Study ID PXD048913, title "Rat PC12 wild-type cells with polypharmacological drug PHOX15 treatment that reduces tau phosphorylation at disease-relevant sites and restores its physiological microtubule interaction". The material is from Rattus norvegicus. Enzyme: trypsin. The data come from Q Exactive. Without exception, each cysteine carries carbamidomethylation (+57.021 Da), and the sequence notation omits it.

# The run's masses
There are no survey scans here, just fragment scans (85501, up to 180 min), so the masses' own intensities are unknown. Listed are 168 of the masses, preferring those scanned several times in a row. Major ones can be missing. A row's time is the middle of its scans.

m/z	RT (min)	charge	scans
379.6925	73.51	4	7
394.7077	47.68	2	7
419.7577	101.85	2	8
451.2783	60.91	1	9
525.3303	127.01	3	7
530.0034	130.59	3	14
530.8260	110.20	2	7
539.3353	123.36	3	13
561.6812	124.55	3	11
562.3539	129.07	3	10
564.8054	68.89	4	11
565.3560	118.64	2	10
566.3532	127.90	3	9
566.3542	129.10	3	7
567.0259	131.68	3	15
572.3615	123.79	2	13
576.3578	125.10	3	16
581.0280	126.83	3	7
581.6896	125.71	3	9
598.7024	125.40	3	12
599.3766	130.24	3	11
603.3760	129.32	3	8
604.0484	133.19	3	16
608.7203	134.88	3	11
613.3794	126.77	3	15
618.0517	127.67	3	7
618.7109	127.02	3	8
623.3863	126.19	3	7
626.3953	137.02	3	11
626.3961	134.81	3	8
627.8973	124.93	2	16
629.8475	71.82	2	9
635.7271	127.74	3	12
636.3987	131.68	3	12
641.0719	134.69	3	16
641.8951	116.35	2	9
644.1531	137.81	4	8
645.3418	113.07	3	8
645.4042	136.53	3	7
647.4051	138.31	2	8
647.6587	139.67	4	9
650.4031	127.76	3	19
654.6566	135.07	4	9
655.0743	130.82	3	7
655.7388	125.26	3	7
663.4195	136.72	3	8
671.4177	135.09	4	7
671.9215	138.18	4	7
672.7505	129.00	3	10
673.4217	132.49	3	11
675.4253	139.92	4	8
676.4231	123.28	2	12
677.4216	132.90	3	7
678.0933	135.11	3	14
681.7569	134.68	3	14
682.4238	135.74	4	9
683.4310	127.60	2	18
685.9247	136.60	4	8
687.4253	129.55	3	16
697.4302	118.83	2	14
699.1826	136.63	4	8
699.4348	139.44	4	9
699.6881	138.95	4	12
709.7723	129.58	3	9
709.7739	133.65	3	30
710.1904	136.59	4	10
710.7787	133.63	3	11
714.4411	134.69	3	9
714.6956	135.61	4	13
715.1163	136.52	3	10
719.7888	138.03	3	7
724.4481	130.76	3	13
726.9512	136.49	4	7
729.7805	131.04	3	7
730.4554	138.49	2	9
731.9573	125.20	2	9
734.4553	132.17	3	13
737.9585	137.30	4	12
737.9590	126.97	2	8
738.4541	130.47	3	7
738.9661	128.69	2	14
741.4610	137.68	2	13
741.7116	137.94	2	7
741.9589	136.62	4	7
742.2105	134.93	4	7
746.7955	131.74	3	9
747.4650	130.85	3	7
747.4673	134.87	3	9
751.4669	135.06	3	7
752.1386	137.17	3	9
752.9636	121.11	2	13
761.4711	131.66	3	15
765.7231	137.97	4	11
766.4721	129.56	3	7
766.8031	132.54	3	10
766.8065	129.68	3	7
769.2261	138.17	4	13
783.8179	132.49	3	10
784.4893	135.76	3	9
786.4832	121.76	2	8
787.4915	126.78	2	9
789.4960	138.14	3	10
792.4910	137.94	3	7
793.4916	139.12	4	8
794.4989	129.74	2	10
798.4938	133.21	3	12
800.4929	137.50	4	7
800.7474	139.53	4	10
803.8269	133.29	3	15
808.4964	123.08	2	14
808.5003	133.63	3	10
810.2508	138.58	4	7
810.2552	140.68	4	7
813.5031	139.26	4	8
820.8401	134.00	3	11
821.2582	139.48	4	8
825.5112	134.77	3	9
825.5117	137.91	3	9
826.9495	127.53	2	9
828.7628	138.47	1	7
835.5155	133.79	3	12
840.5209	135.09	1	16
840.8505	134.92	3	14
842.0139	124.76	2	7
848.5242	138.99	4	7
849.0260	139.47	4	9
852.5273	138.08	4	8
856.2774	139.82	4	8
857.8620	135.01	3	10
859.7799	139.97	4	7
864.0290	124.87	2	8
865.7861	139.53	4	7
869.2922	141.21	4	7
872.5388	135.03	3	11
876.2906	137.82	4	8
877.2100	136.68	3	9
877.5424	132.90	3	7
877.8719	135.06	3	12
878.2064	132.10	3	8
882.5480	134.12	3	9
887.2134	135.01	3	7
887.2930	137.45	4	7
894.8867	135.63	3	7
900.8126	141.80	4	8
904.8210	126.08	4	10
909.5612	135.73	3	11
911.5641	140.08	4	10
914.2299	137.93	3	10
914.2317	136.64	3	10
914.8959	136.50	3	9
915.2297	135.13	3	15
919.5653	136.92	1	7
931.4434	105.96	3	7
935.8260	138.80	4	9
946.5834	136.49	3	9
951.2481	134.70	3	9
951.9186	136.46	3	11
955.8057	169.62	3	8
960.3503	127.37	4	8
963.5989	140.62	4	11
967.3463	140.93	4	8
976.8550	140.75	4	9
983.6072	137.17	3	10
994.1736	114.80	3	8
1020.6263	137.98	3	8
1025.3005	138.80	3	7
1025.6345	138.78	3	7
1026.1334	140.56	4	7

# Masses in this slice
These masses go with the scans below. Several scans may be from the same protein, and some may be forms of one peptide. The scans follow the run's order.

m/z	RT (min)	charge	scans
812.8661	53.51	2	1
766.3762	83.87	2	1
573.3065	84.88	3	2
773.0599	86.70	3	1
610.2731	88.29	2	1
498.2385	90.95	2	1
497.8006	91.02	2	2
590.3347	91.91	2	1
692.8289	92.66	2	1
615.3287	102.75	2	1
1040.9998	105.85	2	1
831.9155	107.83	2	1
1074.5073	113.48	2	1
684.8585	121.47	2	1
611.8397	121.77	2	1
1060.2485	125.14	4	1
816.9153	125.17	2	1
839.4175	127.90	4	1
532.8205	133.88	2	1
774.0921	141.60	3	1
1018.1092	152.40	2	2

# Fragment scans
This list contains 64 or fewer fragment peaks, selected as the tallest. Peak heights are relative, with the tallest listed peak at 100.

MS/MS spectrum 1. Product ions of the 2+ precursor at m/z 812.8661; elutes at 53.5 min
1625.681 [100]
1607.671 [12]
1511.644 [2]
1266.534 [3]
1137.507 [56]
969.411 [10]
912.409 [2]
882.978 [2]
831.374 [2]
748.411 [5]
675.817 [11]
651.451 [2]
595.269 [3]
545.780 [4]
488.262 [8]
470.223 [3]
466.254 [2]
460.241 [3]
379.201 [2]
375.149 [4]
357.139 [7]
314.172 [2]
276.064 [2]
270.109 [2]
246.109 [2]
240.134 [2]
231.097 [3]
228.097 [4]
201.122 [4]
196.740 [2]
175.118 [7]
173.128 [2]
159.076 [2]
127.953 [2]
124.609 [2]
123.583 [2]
Shortlist:
1. ISGTEPAGSTESEMTK	0.90
Source protein: Anillin, actin binding protein (Anln, A0A8I6AE50)
Matched peaks:
a2	173.128
b2	201.122
internal SGT-18	228.097
b3-18	240.134
internal SGT	246.109
internal SGTE	375.149
y3	379.201
b5-18	470.223
y5	595.269
y8	912.409
y9	969.411
y11	1137.507
y12	1266.534
y15	1511.644

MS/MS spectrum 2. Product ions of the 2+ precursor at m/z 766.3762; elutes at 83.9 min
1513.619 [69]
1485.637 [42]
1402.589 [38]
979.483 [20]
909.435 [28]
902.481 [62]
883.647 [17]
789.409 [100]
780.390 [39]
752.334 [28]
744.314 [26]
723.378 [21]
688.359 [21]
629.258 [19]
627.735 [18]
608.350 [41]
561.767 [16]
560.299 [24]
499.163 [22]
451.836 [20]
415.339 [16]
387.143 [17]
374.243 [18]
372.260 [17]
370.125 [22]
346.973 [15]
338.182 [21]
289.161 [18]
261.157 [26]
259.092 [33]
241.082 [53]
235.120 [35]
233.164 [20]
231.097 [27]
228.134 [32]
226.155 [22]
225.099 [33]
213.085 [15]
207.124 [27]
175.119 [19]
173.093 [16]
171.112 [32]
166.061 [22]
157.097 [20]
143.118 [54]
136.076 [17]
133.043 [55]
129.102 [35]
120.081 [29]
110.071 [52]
Shortlist:
1. EEEELITQGELNK	0.99
Source protein: Acyl-CoA thioesterase 9 (Acot9, F7ETS0)
Matched peaks:
y1-18	129.102
a2	231.097
b2-18	241.082
b2	259.092
y2	261.157
b3-18	370.125
y3	374.243
b4-18	499.163
y5	560.299
y6	688.359
y7	789.409
y8	902.481
Likely also present: AVGLISHVLEQNQEGDAAYRK (3+, m/z 766.73): b2 171.112, b3 228.134, y5 608.350, y6 723.378, y8 909.435

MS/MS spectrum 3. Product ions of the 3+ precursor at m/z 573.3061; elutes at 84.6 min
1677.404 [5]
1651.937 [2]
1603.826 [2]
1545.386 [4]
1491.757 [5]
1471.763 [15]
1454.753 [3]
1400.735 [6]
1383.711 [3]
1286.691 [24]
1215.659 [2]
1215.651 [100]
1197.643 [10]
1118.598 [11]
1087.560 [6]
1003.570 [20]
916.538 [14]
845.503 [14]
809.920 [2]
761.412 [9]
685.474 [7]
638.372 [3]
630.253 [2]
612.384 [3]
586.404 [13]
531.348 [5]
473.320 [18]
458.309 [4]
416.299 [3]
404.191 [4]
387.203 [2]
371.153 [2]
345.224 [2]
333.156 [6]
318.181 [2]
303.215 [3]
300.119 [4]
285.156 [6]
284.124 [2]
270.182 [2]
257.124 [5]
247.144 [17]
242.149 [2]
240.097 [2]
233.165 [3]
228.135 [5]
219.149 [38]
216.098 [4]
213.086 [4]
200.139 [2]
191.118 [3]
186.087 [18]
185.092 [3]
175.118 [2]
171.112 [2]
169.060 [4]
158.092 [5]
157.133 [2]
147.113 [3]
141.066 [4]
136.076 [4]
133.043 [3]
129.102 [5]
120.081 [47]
Shortlist:
1. VFANAPDSACVIGLRK	0.99
Source protein: ATP-dependent 6-phosphofructokinase, liver type (Pfkl, P30835)
Matched peaks:
imm(F)	120.081
y1-18	129.102
imm(C(cam))	133.043
y1	147.113
internal AN-28	158.092
internal IG	171.112
internal PD-28	185.092
internal AN	186.087
y3-17(2+)	200.139
internal PD	213.086
a2	219.149
b2	247.144
internal ANA	257.124
internal VIG	270.182
internal APD	284.124
internal PDS	300.119
y2	303.215
b3	318.181
internal FAN	333.156
internal FANA	404.191
y3	416.299
y4	473.320
y5	586.404
internal PDSACV	630.253
y6	685.474
y15(2+)	809.920
y7	845.503
y8	916.538
y9	1003.570
y10	1118.598
y11-18	1197.643
y11	1215.651
y12	1286.691
y13-17	1383.711
y13	1400.735
y14-17	1454.753
y14	1471.763

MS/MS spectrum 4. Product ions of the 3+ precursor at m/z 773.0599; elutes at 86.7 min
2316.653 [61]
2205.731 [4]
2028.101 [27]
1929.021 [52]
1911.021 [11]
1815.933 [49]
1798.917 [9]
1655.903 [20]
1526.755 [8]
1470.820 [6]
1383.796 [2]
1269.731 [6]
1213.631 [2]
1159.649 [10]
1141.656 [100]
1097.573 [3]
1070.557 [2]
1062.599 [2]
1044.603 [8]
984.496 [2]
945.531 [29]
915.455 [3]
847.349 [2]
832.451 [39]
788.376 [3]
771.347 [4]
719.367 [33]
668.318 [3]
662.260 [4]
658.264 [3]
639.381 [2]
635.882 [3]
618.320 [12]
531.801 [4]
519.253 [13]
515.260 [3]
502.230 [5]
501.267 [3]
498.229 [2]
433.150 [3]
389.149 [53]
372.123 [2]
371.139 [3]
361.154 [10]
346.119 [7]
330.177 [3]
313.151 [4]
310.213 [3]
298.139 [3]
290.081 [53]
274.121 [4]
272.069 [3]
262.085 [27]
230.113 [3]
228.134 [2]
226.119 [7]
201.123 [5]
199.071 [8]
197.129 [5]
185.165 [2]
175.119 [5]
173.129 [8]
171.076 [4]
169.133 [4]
Shortlist:
1. CEVLCGQSNKPVILTVEQSR	0.99
Source protein: Transmembrane 9 superfamily member 4 (Tm9sf4, Q4KLL4)
Matched peaks:
internal PV-28	169.133
internal TV-28	173.129
y1	175.119
internal PV	197.129
internal TV	201.123
a2	262.085
b2-18	272.069
internal LC	274.121
b2	290.081
internal PVI	310.213
internal SNK	330.177
internal CGQ	346.119
a3	361.154
b3-18	371.139
b3	389.149
internal CGQS	433.150
b4	502.230
y4	519.253
y5	618.320
b5	662.260
y6	719.367
y7	832.451
b7	847.349
y8	945.531
y9	1044.603
y19-17(2+)	1070.557
y10	1141.656
y12	1383.796
y13	1470.820
y15	1655.903
b16	1798.917
y16	1815.933
y17-18	1911.021
y17	1929.021
y18	2028.101

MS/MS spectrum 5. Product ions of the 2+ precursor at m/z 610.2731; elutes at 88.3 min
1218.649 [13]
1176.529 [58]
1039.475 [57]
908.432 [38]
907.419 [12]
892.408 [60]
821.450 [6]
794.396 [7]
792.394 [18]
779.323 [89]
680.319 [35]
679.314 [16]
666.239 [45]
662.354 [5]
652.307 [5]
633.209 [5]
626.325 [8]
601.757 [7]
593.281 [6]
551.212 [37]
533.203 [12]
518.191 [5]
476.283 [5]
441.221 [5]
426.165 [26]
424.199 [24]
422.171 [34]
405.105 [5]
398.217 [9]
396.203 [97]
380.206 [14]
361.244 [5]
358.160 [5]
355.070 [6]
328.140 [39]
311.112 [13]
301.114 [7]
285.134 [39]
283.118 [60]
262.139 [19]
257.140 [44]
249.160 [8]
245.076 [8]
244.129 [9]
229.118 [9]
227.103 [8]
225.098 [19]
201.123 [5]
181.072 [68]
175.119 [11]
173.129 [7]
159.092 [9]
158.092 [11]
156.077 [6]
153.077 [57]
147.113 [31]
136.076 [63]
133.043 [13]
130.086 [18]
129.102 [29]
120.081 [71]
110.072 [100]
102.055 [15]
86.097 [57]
Shortlist:
1. (carb)-HFILDECDK	0.90
Source protein: Spliceosome RNA helicase Ddx39b (Ddx39b, Q63413)
Matched peaks:
imm(L/I)	86.097
imm(E)	102.055
imm(H)	110.072
imm(F)	120.081
y1-18	129.102
y1-17	130.086
imm(C(cam))	133.043
y1	147.113
a1	153.077
b1	181.072
internal LD-28	201.123
internal LD	229.118
y2-18	244.129
internal DE	245.076
y2	262.139
b2	328.140
internal LDE	358.160
internal DEC	405.105
y3	422.171
b3	441.221
internal LDEC	518.191
y4-18	533.203
y4	551.212
precursor-17(2+)	601.757
y5	666.239
y6	779.323
y7	892.408
y8	1039.475

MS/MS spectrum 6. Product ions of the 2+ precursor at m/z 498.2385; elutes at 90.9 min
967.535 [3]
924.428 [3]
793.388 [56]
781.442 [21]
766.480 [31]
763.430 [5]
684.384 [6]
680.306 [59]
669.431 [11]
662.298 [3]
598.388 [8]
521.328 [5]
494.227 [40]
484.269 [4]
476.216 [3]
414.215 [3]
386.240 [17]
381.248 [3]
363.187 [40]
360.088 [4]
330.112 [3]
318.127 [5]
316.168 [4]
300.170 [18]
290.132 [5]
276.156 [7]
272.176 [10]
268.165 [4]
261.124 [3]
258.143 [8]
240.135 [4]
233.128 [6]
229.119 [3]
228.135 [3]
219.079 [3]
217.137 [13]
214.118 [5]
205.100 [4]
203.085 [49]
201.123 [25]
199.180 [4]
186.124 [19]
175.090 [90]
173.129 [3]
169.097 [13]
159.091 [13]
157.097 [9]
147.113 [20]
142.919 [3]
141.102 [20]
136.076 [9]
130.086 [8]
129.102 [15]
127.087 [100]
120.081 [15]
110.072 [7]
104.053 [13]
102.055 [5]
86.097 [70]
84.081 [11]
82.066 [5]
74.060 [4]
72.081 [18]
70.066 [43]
Shortlist:
1. AMLWMSEK	0.99
Source protein: ATP-dependent 6-phosphofructokinase, liver type (Pfkl, P30835)
Matched peaks:
imm(K-17)	84.081
imm(L/I)	86.097
imm(E)	102.055
imm(M)	104.053
y1-18	129.102
y1-17	130.086
y1	147.113
imm(W)	159.091
a2	175.090
b2	203.085
internal MS	219.079
y2-18	258.143
internal LW-28	272.176
y2	276.156
internal WM-28	290.132
internal LW	300.170
b3	316.168
internal WM	318.127
y3	363.187
y4-18	476.216
y4	494.227
y5-18	662.298
y5	680.306
y6	793.388
y7	924.428
Likely also present: DIPAVLPAAK (2+, m/z 497.80): b2 229.119, y4 386.240, y6 598.388, y7 669.431, y8 766.480

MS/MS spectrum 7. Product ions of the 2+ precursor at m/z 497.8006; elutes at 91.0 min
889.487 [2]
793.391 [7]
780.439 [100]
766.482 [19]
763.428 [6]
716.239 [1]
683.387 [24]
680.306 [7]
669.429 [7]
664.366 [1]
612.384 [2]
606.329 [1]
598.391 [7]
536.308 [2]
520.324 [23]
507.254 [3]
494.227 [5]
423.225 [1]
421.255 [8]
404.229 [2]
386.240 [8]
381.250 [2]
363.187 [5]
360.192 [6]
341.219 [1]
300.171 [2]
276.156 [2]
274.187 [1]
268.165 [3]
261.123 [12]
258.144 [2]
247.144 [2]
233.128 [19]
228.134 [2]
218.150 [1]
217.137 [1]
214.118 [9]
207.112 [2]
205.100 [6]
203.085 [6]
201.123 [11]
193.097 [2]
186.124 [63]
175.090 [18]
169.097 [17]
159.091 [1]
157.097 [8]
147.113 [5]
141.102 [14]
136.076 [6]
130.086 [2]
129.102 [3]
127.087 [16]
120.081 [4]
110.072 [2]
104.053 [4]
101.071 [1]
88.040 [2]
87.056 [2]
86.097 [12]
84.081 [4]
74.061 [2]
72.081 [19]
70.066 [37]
Shortlist:
1. DIPAVLPAAK	0.99
Source protein: Protein YIPF3 (Yipf3, Q6TUD4)
Matched peaks:
imm(P)	70.066
imm(V)	72.081
imm(K-17)	84.081
imm(L/I)	86.097
a1	88.040
y1-18	129.102
y1-17	130.086
y1	147.113
a2	201.123
y2	218.150
internal PAV	268.165
internal IPAV	381.250
y4	386.240
y6	598.391
y7	669.429
y8	766.482
Likely also present: NVPYVFVR (2+, m/z 497.28): b2 214.118, y2 274.187, y3 421.255, y4 520.324, y5 683.387, y6 780.439

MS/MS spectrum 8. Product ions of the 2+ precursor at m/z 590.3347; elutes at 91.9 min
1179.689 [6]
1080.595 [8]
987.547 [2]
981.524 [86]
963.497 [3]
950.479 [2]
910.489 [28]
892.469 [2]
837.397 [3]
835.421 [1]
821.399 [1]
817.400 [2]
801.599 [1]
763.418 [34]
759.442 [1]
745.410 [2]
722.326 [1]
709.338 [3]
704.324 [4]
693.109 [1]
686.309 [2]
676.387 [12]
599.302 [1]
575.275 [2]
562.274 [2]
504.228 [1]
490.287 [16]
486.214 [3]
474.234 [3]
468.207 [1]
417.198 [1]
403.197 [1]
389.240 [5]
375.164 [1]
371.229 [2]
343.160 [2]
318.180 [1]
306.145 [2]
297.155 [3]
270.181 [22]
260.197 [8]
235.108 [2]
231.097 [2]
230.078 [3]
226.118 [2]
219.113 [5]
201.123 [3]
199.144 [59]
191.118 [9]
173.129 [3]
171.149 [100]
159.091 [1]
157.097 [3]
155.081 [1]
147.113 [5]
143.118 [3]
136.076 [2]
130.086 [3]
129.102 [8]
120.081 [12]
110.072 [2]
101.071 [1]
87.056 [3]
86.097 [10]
Shortlist:
1. VVAFSSVTELK	0.99
Source protein: ATP-dependent 6-phosphofructokinase, liver type (Pfkl, P30835)
Matched peaks:
imm(L/I)	86.097
imm(F)	120.081
y1-18	129.102
y1-17	130.086
y1	147.113
a2	171.149
internal VT-28	173.129
internal AF-28	191.118
b2	199.144
internal VT	201.123
internal AF	219.113
internal TE	231.097
internal FS	235.108
y2	260.197
b3	270.181
internal AFS	306.145
internal VAF	318.180
y3-18	371.229
y3	389.240
internal SVTE	417.198
y4	490.287
y6	676.387
y7-18	745.410
y7	763.418
y8-18	892.469
y8	910.489
y9	981.524
y10	1080.595

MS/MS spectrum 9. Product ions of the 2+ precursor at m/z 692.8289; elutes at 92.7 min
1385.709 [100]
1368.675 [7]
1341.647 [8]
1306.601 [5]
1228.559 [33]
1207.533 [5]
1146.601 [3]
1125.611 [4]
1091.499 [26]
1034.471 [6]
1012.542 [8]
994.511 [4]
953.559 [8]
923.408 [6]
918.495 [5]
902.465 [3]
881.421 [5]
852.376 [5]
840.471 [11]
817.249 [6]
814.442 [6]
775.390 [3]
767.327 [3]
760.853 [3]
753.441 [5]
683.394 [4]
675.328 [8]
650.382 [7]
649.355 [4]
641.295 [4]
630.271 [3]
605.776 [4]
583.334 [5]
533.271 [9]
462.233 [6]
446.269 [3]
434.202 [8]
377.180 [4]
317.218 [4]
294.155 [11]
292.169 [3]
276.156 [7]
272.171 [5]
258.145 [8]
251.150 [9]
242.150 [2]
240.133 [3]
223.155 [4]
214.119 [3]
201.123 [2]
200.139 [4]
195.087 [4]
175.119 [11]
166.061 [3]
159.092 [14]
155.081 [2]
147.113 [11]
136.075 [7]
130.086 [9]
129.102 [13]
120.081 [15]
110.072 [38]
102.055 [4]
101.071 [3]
Shortlist:
1. (carb)-LHGSGDLEAWEK	0.90
Source protein: Cytosol aminopeptidase (Lap3, Q68FS4)
Matched peaks:
imm(E)	102.055
imm(H)	110.072
a1	129.102
y1-17	130.086
y1	147.113
imm(W)	159.092
y2-18	258.145
y2	276.156
b2	294.155
y3	462.233
y4	533.271
y11-18(2+)	605.776
y6	775.390
b8	852.376
b9	923.408
y9	1034.471
y10	1091.499
y11	1228.559

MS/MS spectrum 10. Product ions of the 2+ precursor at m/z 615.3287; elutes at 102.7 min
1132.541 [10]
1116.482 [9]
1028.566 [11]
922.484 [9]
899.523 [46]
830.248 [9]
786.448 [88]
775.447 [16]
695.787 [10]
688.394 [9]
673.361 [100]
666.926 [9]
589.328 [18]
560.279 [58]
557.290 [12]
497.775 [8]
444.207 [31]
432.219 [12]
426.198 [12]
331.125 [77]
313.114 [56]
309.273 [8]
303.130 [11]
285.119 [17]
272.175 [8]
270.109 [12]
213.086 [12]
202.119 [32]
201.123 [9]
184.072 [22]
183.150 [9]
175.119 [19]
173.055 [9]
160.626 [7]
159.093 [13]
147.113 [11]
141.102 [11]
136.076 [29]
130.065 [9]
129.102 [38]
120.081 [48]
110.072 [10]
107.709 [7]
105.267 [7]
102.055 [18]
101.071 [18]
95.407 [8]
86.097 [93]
Shortlist:
1. (carb)-GTELLLQQER	0.85
Source protein: Leucyl-cystinyl aminopeptidase (Lnpep, P97629)
Matched peaks:
imm(L/I)	86.097
imm(Q)	101.071
imm(E)	102.055
y1	175.119
b2-18	184.072
a3	303.130
b3-18	313.114
b3	331.125
b4-18	426.198
y3	432.219
b4	444.207
b5	557.290
y4	560.279
y5	673.361
y6	786.448
y7	899.523
y8	1028.566

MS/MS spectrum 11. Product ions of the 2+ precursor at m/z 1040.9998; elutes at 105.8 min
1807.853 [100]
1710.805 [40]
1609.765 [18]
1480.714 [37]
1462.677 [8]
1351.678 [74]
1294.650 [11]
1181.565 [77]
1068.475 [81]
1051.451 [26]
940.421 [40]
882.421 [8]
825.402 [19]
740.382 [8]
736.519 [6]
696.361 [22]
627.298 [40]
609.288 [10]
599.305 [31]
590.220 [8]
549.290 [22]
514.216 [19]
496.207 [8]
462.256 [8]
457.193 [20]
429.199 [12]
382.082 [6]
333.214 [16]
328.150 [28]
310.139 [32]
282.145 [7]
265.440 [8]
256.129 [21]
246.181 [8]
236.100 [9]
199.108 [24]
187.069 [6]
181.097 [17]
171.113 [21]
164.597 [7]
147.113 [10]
Shortlist:
1. SSVPTEEGLIQDEFSESVK	0.99
Source protein: Leucyl-cystinyl aminopeptidase (Lnpep, P97629)
Matched peaks:
y1	147.113
internal GL	171.113
internal PT-18	181.097
internal PT	199.108
y2	246.181
b3-18	256.129
internal PTE-18	310.139
internal PTE	328.150
y3	333.214
internal EEGL	429.199
internal PTEE	457.193
y4	462.256
internal PTEEG	514.216
y5	549.290
internal PTEEGL	627.298
y6	696.361
y7	825.402
b9-18	882.421
y8	940.421
y9-17	1051.451
y9	1068.475
y10	1181.565
y11	1294.650
y12	1351.678
y13	1480.714
y14	1609.765
y15	1710.805
y16	1807.853

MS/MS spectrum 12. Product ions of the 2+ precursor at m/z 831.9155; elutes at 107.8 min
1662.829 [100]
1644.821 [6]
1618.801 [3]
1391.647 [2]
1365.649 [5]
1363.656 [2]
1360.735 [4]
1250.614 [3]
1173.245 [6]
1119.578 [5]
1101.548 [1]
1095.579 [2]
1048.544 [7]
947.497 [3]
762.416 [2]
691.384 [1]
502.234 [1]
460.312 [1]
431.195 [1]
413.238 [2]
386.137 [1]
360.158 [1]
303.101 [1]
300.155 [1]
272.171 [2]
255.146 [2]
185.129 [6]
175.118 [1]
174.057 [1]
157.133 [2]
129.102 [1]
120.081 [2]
Shortlist:
1. (ac)-METFTNDRLQLPR	0.90
Source protein: Leucyl-cystinyl aminopeptidase (Lnpep, P97629)
Matched peaks:
imm(F)	120.081
b1	174.057
y1	175.118
y2-17	255.146
y2	272.171
b2	303.101
b3-18	386.137
y9-17	1095.579
y11	1360.735
a11	1363.656
b11	1391.647
precursor	1662.829
Likely also present: LALDMATNAACASLLK (2+, m/z 831.93): b2 185.129, b4 413.238, y4 460.312, y7 762.416, y9 947.497, y10 1048.544, y11 1119.578, y12 1250.614, y13 1365.649

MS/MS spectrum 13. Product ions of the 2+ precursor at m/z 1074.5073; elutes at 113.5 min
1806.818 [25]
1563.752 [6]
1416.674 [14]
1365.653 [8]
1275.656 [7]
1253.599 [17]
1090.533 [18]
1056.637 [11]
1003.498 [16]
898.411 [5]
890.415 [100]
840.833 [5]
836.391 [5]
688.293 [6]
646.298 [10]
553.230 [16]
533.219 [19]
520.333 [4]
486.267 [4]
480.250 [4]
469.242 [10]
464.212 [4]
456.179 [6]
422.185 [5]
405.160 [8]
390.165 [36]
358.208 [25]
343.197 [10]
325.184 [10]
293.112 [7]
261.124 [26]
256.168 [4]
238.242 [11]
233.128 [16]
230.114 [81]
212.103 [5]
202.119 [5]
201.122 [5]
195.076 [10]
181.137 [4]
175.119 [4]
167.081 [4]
Shortlist:
1. TQLPYEYYSLPFCQPNK	0.99
Source protein: Transmembrane 9 superfamily member 4 (Tm9sf4, Q4KLL4)
Matched peaks:
internal SL	201.122
a2	202.119
b2-18	212.103
b2	230.114
internal PY-28	233.128
internal PY	261.124
internal YE	293.112
b3-18	325.184
b3	343.197
y3	358.208
internal PYE	390.165
internal PFC	405.160
internal YEY	456.179
y4-17	469.242
y4	486.267
internal PFCQ	533.219
internal PYEY	553.230
y5	646.298
y7	890.415
y8	1003.498
y9	1090.533
y10	1253.599

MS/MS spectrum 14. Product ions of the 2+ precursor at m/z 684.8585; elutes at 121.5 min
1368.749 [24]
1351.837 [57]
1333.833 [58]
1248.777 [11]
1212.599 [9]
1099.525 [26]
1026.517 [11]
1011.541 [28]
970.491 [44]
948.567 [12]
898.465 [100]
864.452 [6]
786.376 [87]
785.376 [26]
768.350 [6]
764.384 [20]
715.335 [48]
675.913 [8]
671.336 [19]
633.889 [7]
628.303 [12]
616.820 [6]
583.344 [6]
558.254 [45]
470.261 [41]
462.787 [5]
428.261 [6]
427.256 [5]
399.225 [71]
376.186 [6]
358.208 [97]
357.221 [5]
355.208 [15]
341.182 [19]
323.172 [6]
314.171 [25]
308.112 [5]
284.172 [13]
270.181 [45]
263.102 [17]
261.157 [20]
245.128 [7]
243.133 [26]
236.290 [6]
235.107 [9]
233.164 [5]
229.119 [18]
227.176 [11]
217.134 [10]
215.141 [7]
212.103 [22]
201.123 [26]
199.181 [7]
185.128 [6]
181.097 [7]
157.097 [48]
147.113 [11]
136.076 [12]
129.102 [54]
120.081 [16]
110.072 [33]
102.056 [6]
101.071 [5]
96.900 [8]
Shortlist:
1. (carb)-ILEALASSADAHK	0.90
Source protein: Leucyl-cystinyl aminopeptidase (Lnpep, P97629)
Matched peaks:
imm(E)	102.056
imm(H)	110.072
a1	129.102
y1	147.113
b1	157.097
b2	270.181
y2	284.172
internal LEA	314.171
y3	355.208
b3	399.225
internal LEAL	427.256
b4	470.261
b5	583.344
y6	628.303
y7	715.335
y8	786.376
y10	970.491
y11	1099.525

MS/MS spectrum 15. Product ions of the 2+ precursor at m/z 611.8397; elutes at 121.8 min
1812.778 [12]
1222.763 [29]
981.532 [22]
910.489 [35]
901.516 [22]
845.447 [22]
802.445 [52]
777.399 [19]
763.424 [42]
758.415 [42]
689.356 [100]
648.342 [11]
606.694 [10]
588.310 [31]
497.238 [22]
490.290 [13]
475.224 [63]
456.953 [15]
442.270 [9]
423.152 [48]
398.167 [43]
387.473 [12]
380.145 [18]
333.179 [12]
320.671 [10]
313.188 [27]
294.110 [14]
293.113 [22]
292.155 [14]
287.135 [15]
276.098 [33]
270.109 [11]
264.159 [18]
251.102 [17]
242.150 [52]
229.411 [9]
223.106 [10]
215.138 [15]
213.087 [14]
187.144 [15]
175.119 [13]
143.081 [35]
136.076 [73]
Relative to scan 8, the neutral mass is about 43.01 Da heavier. The peaks in common include that scan's y4, y7, y8 and y9. Moved by the same mass: that scan's b2 to 242.150, b3 to 313.188.
Shortlist:
1. (carb)-VVAFSSVTELK	0.85
Source protein: ATP-dependent 6-phosphofructokinase, liver type (Pfkl, P30835)
Matched peaks:
b1	143.081
b2	242.150
b3	313.188
y4	490.290
y7	763.424
y8	910.489
y9	981.532

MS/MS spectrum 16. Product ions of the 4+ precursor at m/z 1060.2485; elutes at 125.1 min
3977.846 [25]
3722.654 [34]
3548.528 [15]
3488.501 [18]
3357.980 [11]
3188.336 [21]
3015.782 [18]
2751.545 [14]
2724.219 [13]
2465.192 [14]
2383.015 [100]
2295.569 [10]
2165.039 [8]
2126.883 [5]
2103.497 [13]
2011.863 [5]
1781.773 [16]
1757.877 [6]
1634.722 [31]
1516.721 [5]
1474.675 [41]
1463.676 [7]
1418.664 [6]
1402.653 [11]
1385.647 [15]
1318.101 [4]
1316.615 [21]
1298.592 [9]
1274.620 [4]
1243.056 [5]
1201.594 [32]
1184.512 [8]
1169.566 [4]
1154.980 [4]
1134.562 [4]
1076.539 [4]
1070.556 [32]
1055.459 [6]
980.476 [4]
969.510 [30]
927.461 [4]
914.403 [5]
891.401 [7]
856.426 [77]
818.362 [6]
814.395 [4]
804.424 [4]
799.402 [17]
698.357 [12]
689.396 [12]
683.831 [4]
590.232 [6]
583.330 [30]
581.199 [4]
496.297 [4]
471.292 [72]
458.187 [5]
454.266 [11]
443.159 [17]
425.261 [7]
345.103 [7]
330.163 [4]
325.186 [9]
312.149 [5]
Shortlist:
1. ISESTAQNYAHLSIAGLVGSIDNDFCGTDMTIGTDSALHR	0.90
Source protein: ATP-dependent 6-phosphofructokinase, liver type (Pfkl, P30835)
Matched peaks:
b3	330.163
internal DND	345.103
y3	425.261
internal IDND	458.187
y4	496.297
y5	583.330
y6	698.357
y7	799.402
y8	856.426
y16(2+)	891.401
y9	969.510
y10	1070.556
y21-17(2+)	1154.980
y11	1201.594
b12-17	1298.592
y12	1316.615
y25-17(2+)	1318.101
b13	1402.653
y27(2+)	1418.664
y14	1474.675
y15	1634.722
y16	1781.773
y22	2383.015

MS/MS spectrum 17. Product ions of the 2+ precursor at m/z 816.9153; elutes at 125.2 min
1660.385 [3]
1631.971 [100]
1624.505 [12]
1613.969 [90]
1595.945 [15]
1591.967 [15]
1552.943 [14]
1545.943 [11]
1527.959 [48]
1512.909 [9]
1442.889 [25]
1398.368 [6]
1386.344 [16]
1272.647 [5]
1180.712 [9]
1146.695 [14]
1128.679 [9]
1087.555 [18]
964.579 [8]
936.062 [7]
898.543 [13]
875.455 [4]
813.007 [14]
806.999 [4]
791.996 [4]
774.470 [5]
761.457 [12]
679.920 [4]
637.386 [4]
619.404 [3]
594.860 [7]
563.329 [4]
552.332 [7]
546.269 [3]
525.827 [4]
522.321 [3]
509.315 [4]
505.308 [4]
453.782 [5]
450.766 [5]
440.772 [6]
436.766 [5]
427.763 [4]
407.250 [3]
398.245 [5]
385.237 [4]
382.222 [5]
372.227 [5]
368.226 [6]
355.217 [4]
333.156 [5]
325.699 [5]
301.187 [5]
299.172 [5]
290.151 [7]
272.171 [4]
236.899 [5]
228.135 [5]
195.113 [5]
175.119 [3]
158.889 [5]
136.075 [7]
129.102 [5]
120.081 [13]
Shortlist: unknown

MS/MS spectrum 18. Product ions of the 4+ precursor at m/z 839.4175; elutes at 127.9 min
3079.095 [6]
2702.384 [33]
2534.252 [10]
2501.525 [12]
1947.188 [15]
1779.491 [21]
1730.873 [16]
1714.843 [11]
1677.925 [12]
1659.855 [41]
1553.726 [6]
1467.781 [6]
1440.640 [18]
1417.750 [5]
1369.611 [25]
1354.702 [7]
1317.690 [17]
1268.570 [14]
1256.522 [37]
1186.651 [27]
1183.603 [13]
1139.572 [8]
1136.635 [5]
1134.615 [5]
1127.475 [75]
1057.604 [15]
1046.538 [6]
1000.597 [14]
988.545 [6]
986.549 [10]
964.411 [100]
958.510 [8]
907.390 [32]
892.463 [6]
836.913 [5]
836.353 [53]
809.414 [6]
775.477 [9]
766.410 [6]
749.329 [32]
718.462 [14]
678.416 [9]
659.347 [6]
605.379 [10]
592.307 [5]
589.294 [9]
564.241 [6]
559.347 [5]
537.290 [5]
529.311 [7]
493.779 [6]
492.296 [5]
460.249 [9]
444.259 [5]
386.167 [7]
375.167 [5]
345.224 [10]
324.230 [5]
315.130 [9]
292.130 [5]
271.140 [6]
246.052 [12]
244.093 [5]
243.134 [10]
Shortlist:
1. ILGAHILGPGAGEMVNEAALALEYGASCEDVAR	0.99
Source protein: Dihydrolipoyl dehydrogenase, mitochondrial (Dld, Q6P6R2)
Matched peaks:
internal LE	243.134
internal NE	244.093
internal YGA	292.130
internal NEA	315.130
y3	345.224
y6(2+)	375.167
internal NEAA	386.167
y4	460.249
b5	492.296
b12(2+)	529.311
y10(2+)	564.241
y5	589.294
b6	605.379
b14(2+)	659.347
b7	718.462
y6	749.329
b8	775.477
y7	836.353
b19-18(2+)	892.463
y8	907.390
y9	964.411
b11	1000.597
b12	1057.604
y10	1127.475
b13	1186.651
y11	1256.522
b14	1317.690
y12	1369.611
y13	1440.640
y14	1553.726
b17	1659.855
b18	1730.873

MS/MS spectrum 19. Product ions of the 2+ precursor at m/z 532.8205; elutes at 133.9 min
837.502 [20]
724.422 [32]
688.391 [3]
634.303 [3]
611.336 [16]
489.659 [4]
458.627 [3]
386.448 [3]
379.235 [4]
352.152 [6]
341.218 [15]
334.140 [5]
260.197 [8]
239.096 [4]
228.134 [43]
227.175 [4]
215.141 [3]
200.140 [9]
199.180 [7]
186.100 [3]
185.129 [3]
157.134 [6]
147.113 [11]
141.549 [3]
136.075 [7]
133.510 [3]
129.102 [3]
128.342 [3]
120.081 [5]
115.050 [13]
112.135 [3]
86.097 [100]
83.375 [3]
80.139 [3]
Shortlist:
1. (carb)-ALLLSTYIK	0.85
Source protein: AP-2 complex subunit alpha-2 (Ap2a2, P18484)
Matched peaks:
imm(L/I)	86.097
b1	115.050
y1-18	129.102
imm(Y)	136.075
y1	147.113
internal LL-28	199.180
a2	200.140
internal LL	227.175
b2	228.134
y2	260.197
internal STY-18	334.140
b3	341.218
internal STY	352.152
y5	611.336
y6	724.422
y7	837.502

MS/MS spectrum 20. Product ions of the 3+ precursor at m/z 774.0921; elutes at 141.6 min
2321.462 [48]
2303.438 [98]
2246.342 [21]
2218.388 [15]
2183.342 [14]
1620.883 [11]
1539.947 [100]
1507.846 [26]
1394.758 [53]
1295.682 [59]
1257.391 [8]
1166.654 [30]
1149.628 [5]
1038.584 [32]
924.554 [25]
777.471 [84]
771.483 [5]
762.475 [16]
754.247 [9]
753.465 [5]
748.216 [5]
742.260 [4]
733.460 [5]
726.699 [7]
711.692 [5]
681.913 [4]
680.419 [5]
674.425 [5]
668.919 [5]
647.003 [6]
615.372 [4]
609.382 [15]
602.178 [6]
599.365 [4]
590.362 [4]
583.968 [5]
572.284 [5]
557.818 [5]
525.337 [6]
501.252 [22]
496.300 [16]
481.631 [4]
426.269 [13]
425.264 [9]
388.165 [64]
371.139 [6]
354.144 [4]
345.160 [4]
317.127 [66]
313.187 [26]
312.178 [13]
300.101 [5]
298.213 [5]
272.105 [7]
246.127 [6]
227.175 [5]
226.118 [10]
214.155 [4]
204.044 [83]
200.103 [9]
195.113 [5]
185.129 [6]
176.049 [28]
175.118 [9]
Shortlist:
1. (carb)-CIALAQLLVEQNFPAIAIHR	0.90
Source protein: Spliceosome RNA helicase Ddx39b (Ddx39b, Q63413)
Matched peaks:
y1	175.118
a1	176.049
internal IA	185.129
internal AQ	200.103
b1	204.044
internal LL	227.175
internal IAL	298.213
y2	312.178
internal LAQ	313.187
b2	317.127
b3	388.165
y3	425.264
internal LAQL	426.269
y4	496.300
b4	501.252
b5	572.284
y5	609.382
y6	680.419
y7	777.471
y8	924.554
y9	1038.584
y10-17	1149.628
y10	1166.654
y11	1295.682
y12	1394.758
y13	1507.846

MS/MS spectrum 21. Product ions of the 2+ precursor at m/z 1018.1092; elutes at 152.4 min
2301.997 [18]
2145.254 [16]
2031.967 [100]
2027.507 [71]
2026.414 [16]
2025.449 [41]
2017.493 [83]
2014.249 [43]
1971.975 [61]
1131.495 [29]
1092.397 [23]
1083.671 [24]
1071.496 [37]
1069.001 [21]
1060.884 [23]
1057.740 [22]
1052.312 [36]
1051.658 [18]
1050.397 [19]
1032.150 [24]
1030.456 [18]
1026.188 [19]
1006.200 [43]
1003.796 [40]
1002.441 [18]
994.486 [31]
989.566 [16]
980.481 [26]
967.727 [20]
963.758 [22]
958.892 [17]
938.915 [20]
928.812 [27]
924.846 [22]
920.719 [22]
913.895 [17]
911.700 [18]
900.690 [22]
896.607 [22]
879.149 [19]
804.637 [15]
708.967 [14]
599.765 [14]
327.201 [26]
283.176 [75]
Shortlist:
1. VLNFSLGRPLPLHFLRR	0.60
Source protein: G2/mitotic-specific cyclin-B1 (Ccnb1, P30277), if the peptide is right
Matched peaks:
b3	327.201
y8	1051.658

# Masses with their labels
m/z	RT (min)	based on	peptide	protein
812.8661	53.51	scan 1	ISGTEPAGSTESEMTK	Anln
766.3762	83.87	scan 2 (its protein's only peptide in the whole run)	EEEELITQGELNK	Acot9 (rests on one peptide)
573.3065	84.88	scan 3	VFANAPDSACVIGLRK	Pfkl
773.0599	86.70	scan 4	CEVLCGQSNKPVILTVEQSR	Tm9sf4
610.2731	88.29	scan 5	(carb)-HFILDECDK	Ddx39b
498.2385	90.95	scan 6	AMLWMSEK	Pfkl
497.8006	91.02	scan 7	DIPAVLPAAK	Yipf3
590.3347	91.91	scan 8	VVAFSSVTELK	Pfkl
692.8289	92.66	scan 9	(carb)-LHGSGDLEAWEK	Lap3
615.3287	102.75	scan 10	(carb)-GTELLLQQER	Lnpep
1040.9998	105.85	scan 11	SSVPTEEGLIQDEFSESVK	Lnpep
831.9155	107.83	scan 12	(ac)-METFTNDRLQLPR	Lnpep
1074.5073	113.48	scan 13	TQLPYEYYSLPFCQPNK	Tm9sf4
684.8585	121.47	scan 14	(carb)-ILEALASSADAHK	Lnpep
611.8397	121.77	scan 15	(carb)-VVAFSSVTELK	Pfkl
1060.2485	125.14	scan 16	ISESTAQNYAHLSIAGLVGSIDNDFCGTDMTIGTDSALHR	Pfkl
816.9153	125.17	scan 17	no label	-
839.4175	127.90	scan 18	ILGAHILGPGAGEMVNEAALALEYGASCEDVAR	Dld
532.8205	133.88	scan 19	(carb)-ALLLSTYIK	Ap2a2
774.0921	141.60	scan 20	(carb)-CIALAQLLVEQNFPAIAIHR	Ddx39b
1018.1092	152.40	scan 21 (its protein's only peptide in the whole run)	VLNFSLGRPLPLHFLRR (uncertain)	Ccnb1, if the peptide is right (rests on one peptide)

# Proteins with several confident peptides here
- Scans 3, 6, 8, 15 and 16: 4 peptides of ATP-dependent 6-phosphofructokinase, liver type (Pfkl, P30835). These scans cover residues 145-184, 682-689, 699-714 and 716-726 of its 780 residues.
- Scans 4 and 13: 2 peptides of Transmembrane 9 superfamily member 4 (Tm9sf4, Q4KLL4). These scans cover residues 52-68 and 100-119 of its 643 residues.
- Scans 5 and 20: 2 peptides of Spliceosome RNA helicase Ddx39b (Ddx39b, Q63413). These scans cover residues 192-200 and 300-319 of its 428 residues.
- Scans 10, 11, 12 and 14: 4 peptides of Leucyl-cystinyl aminopeptidase (Lnpep, P97629). These scans cover residues 1-13, 335-353, 625-634 and 893-905 of its 1025 residues.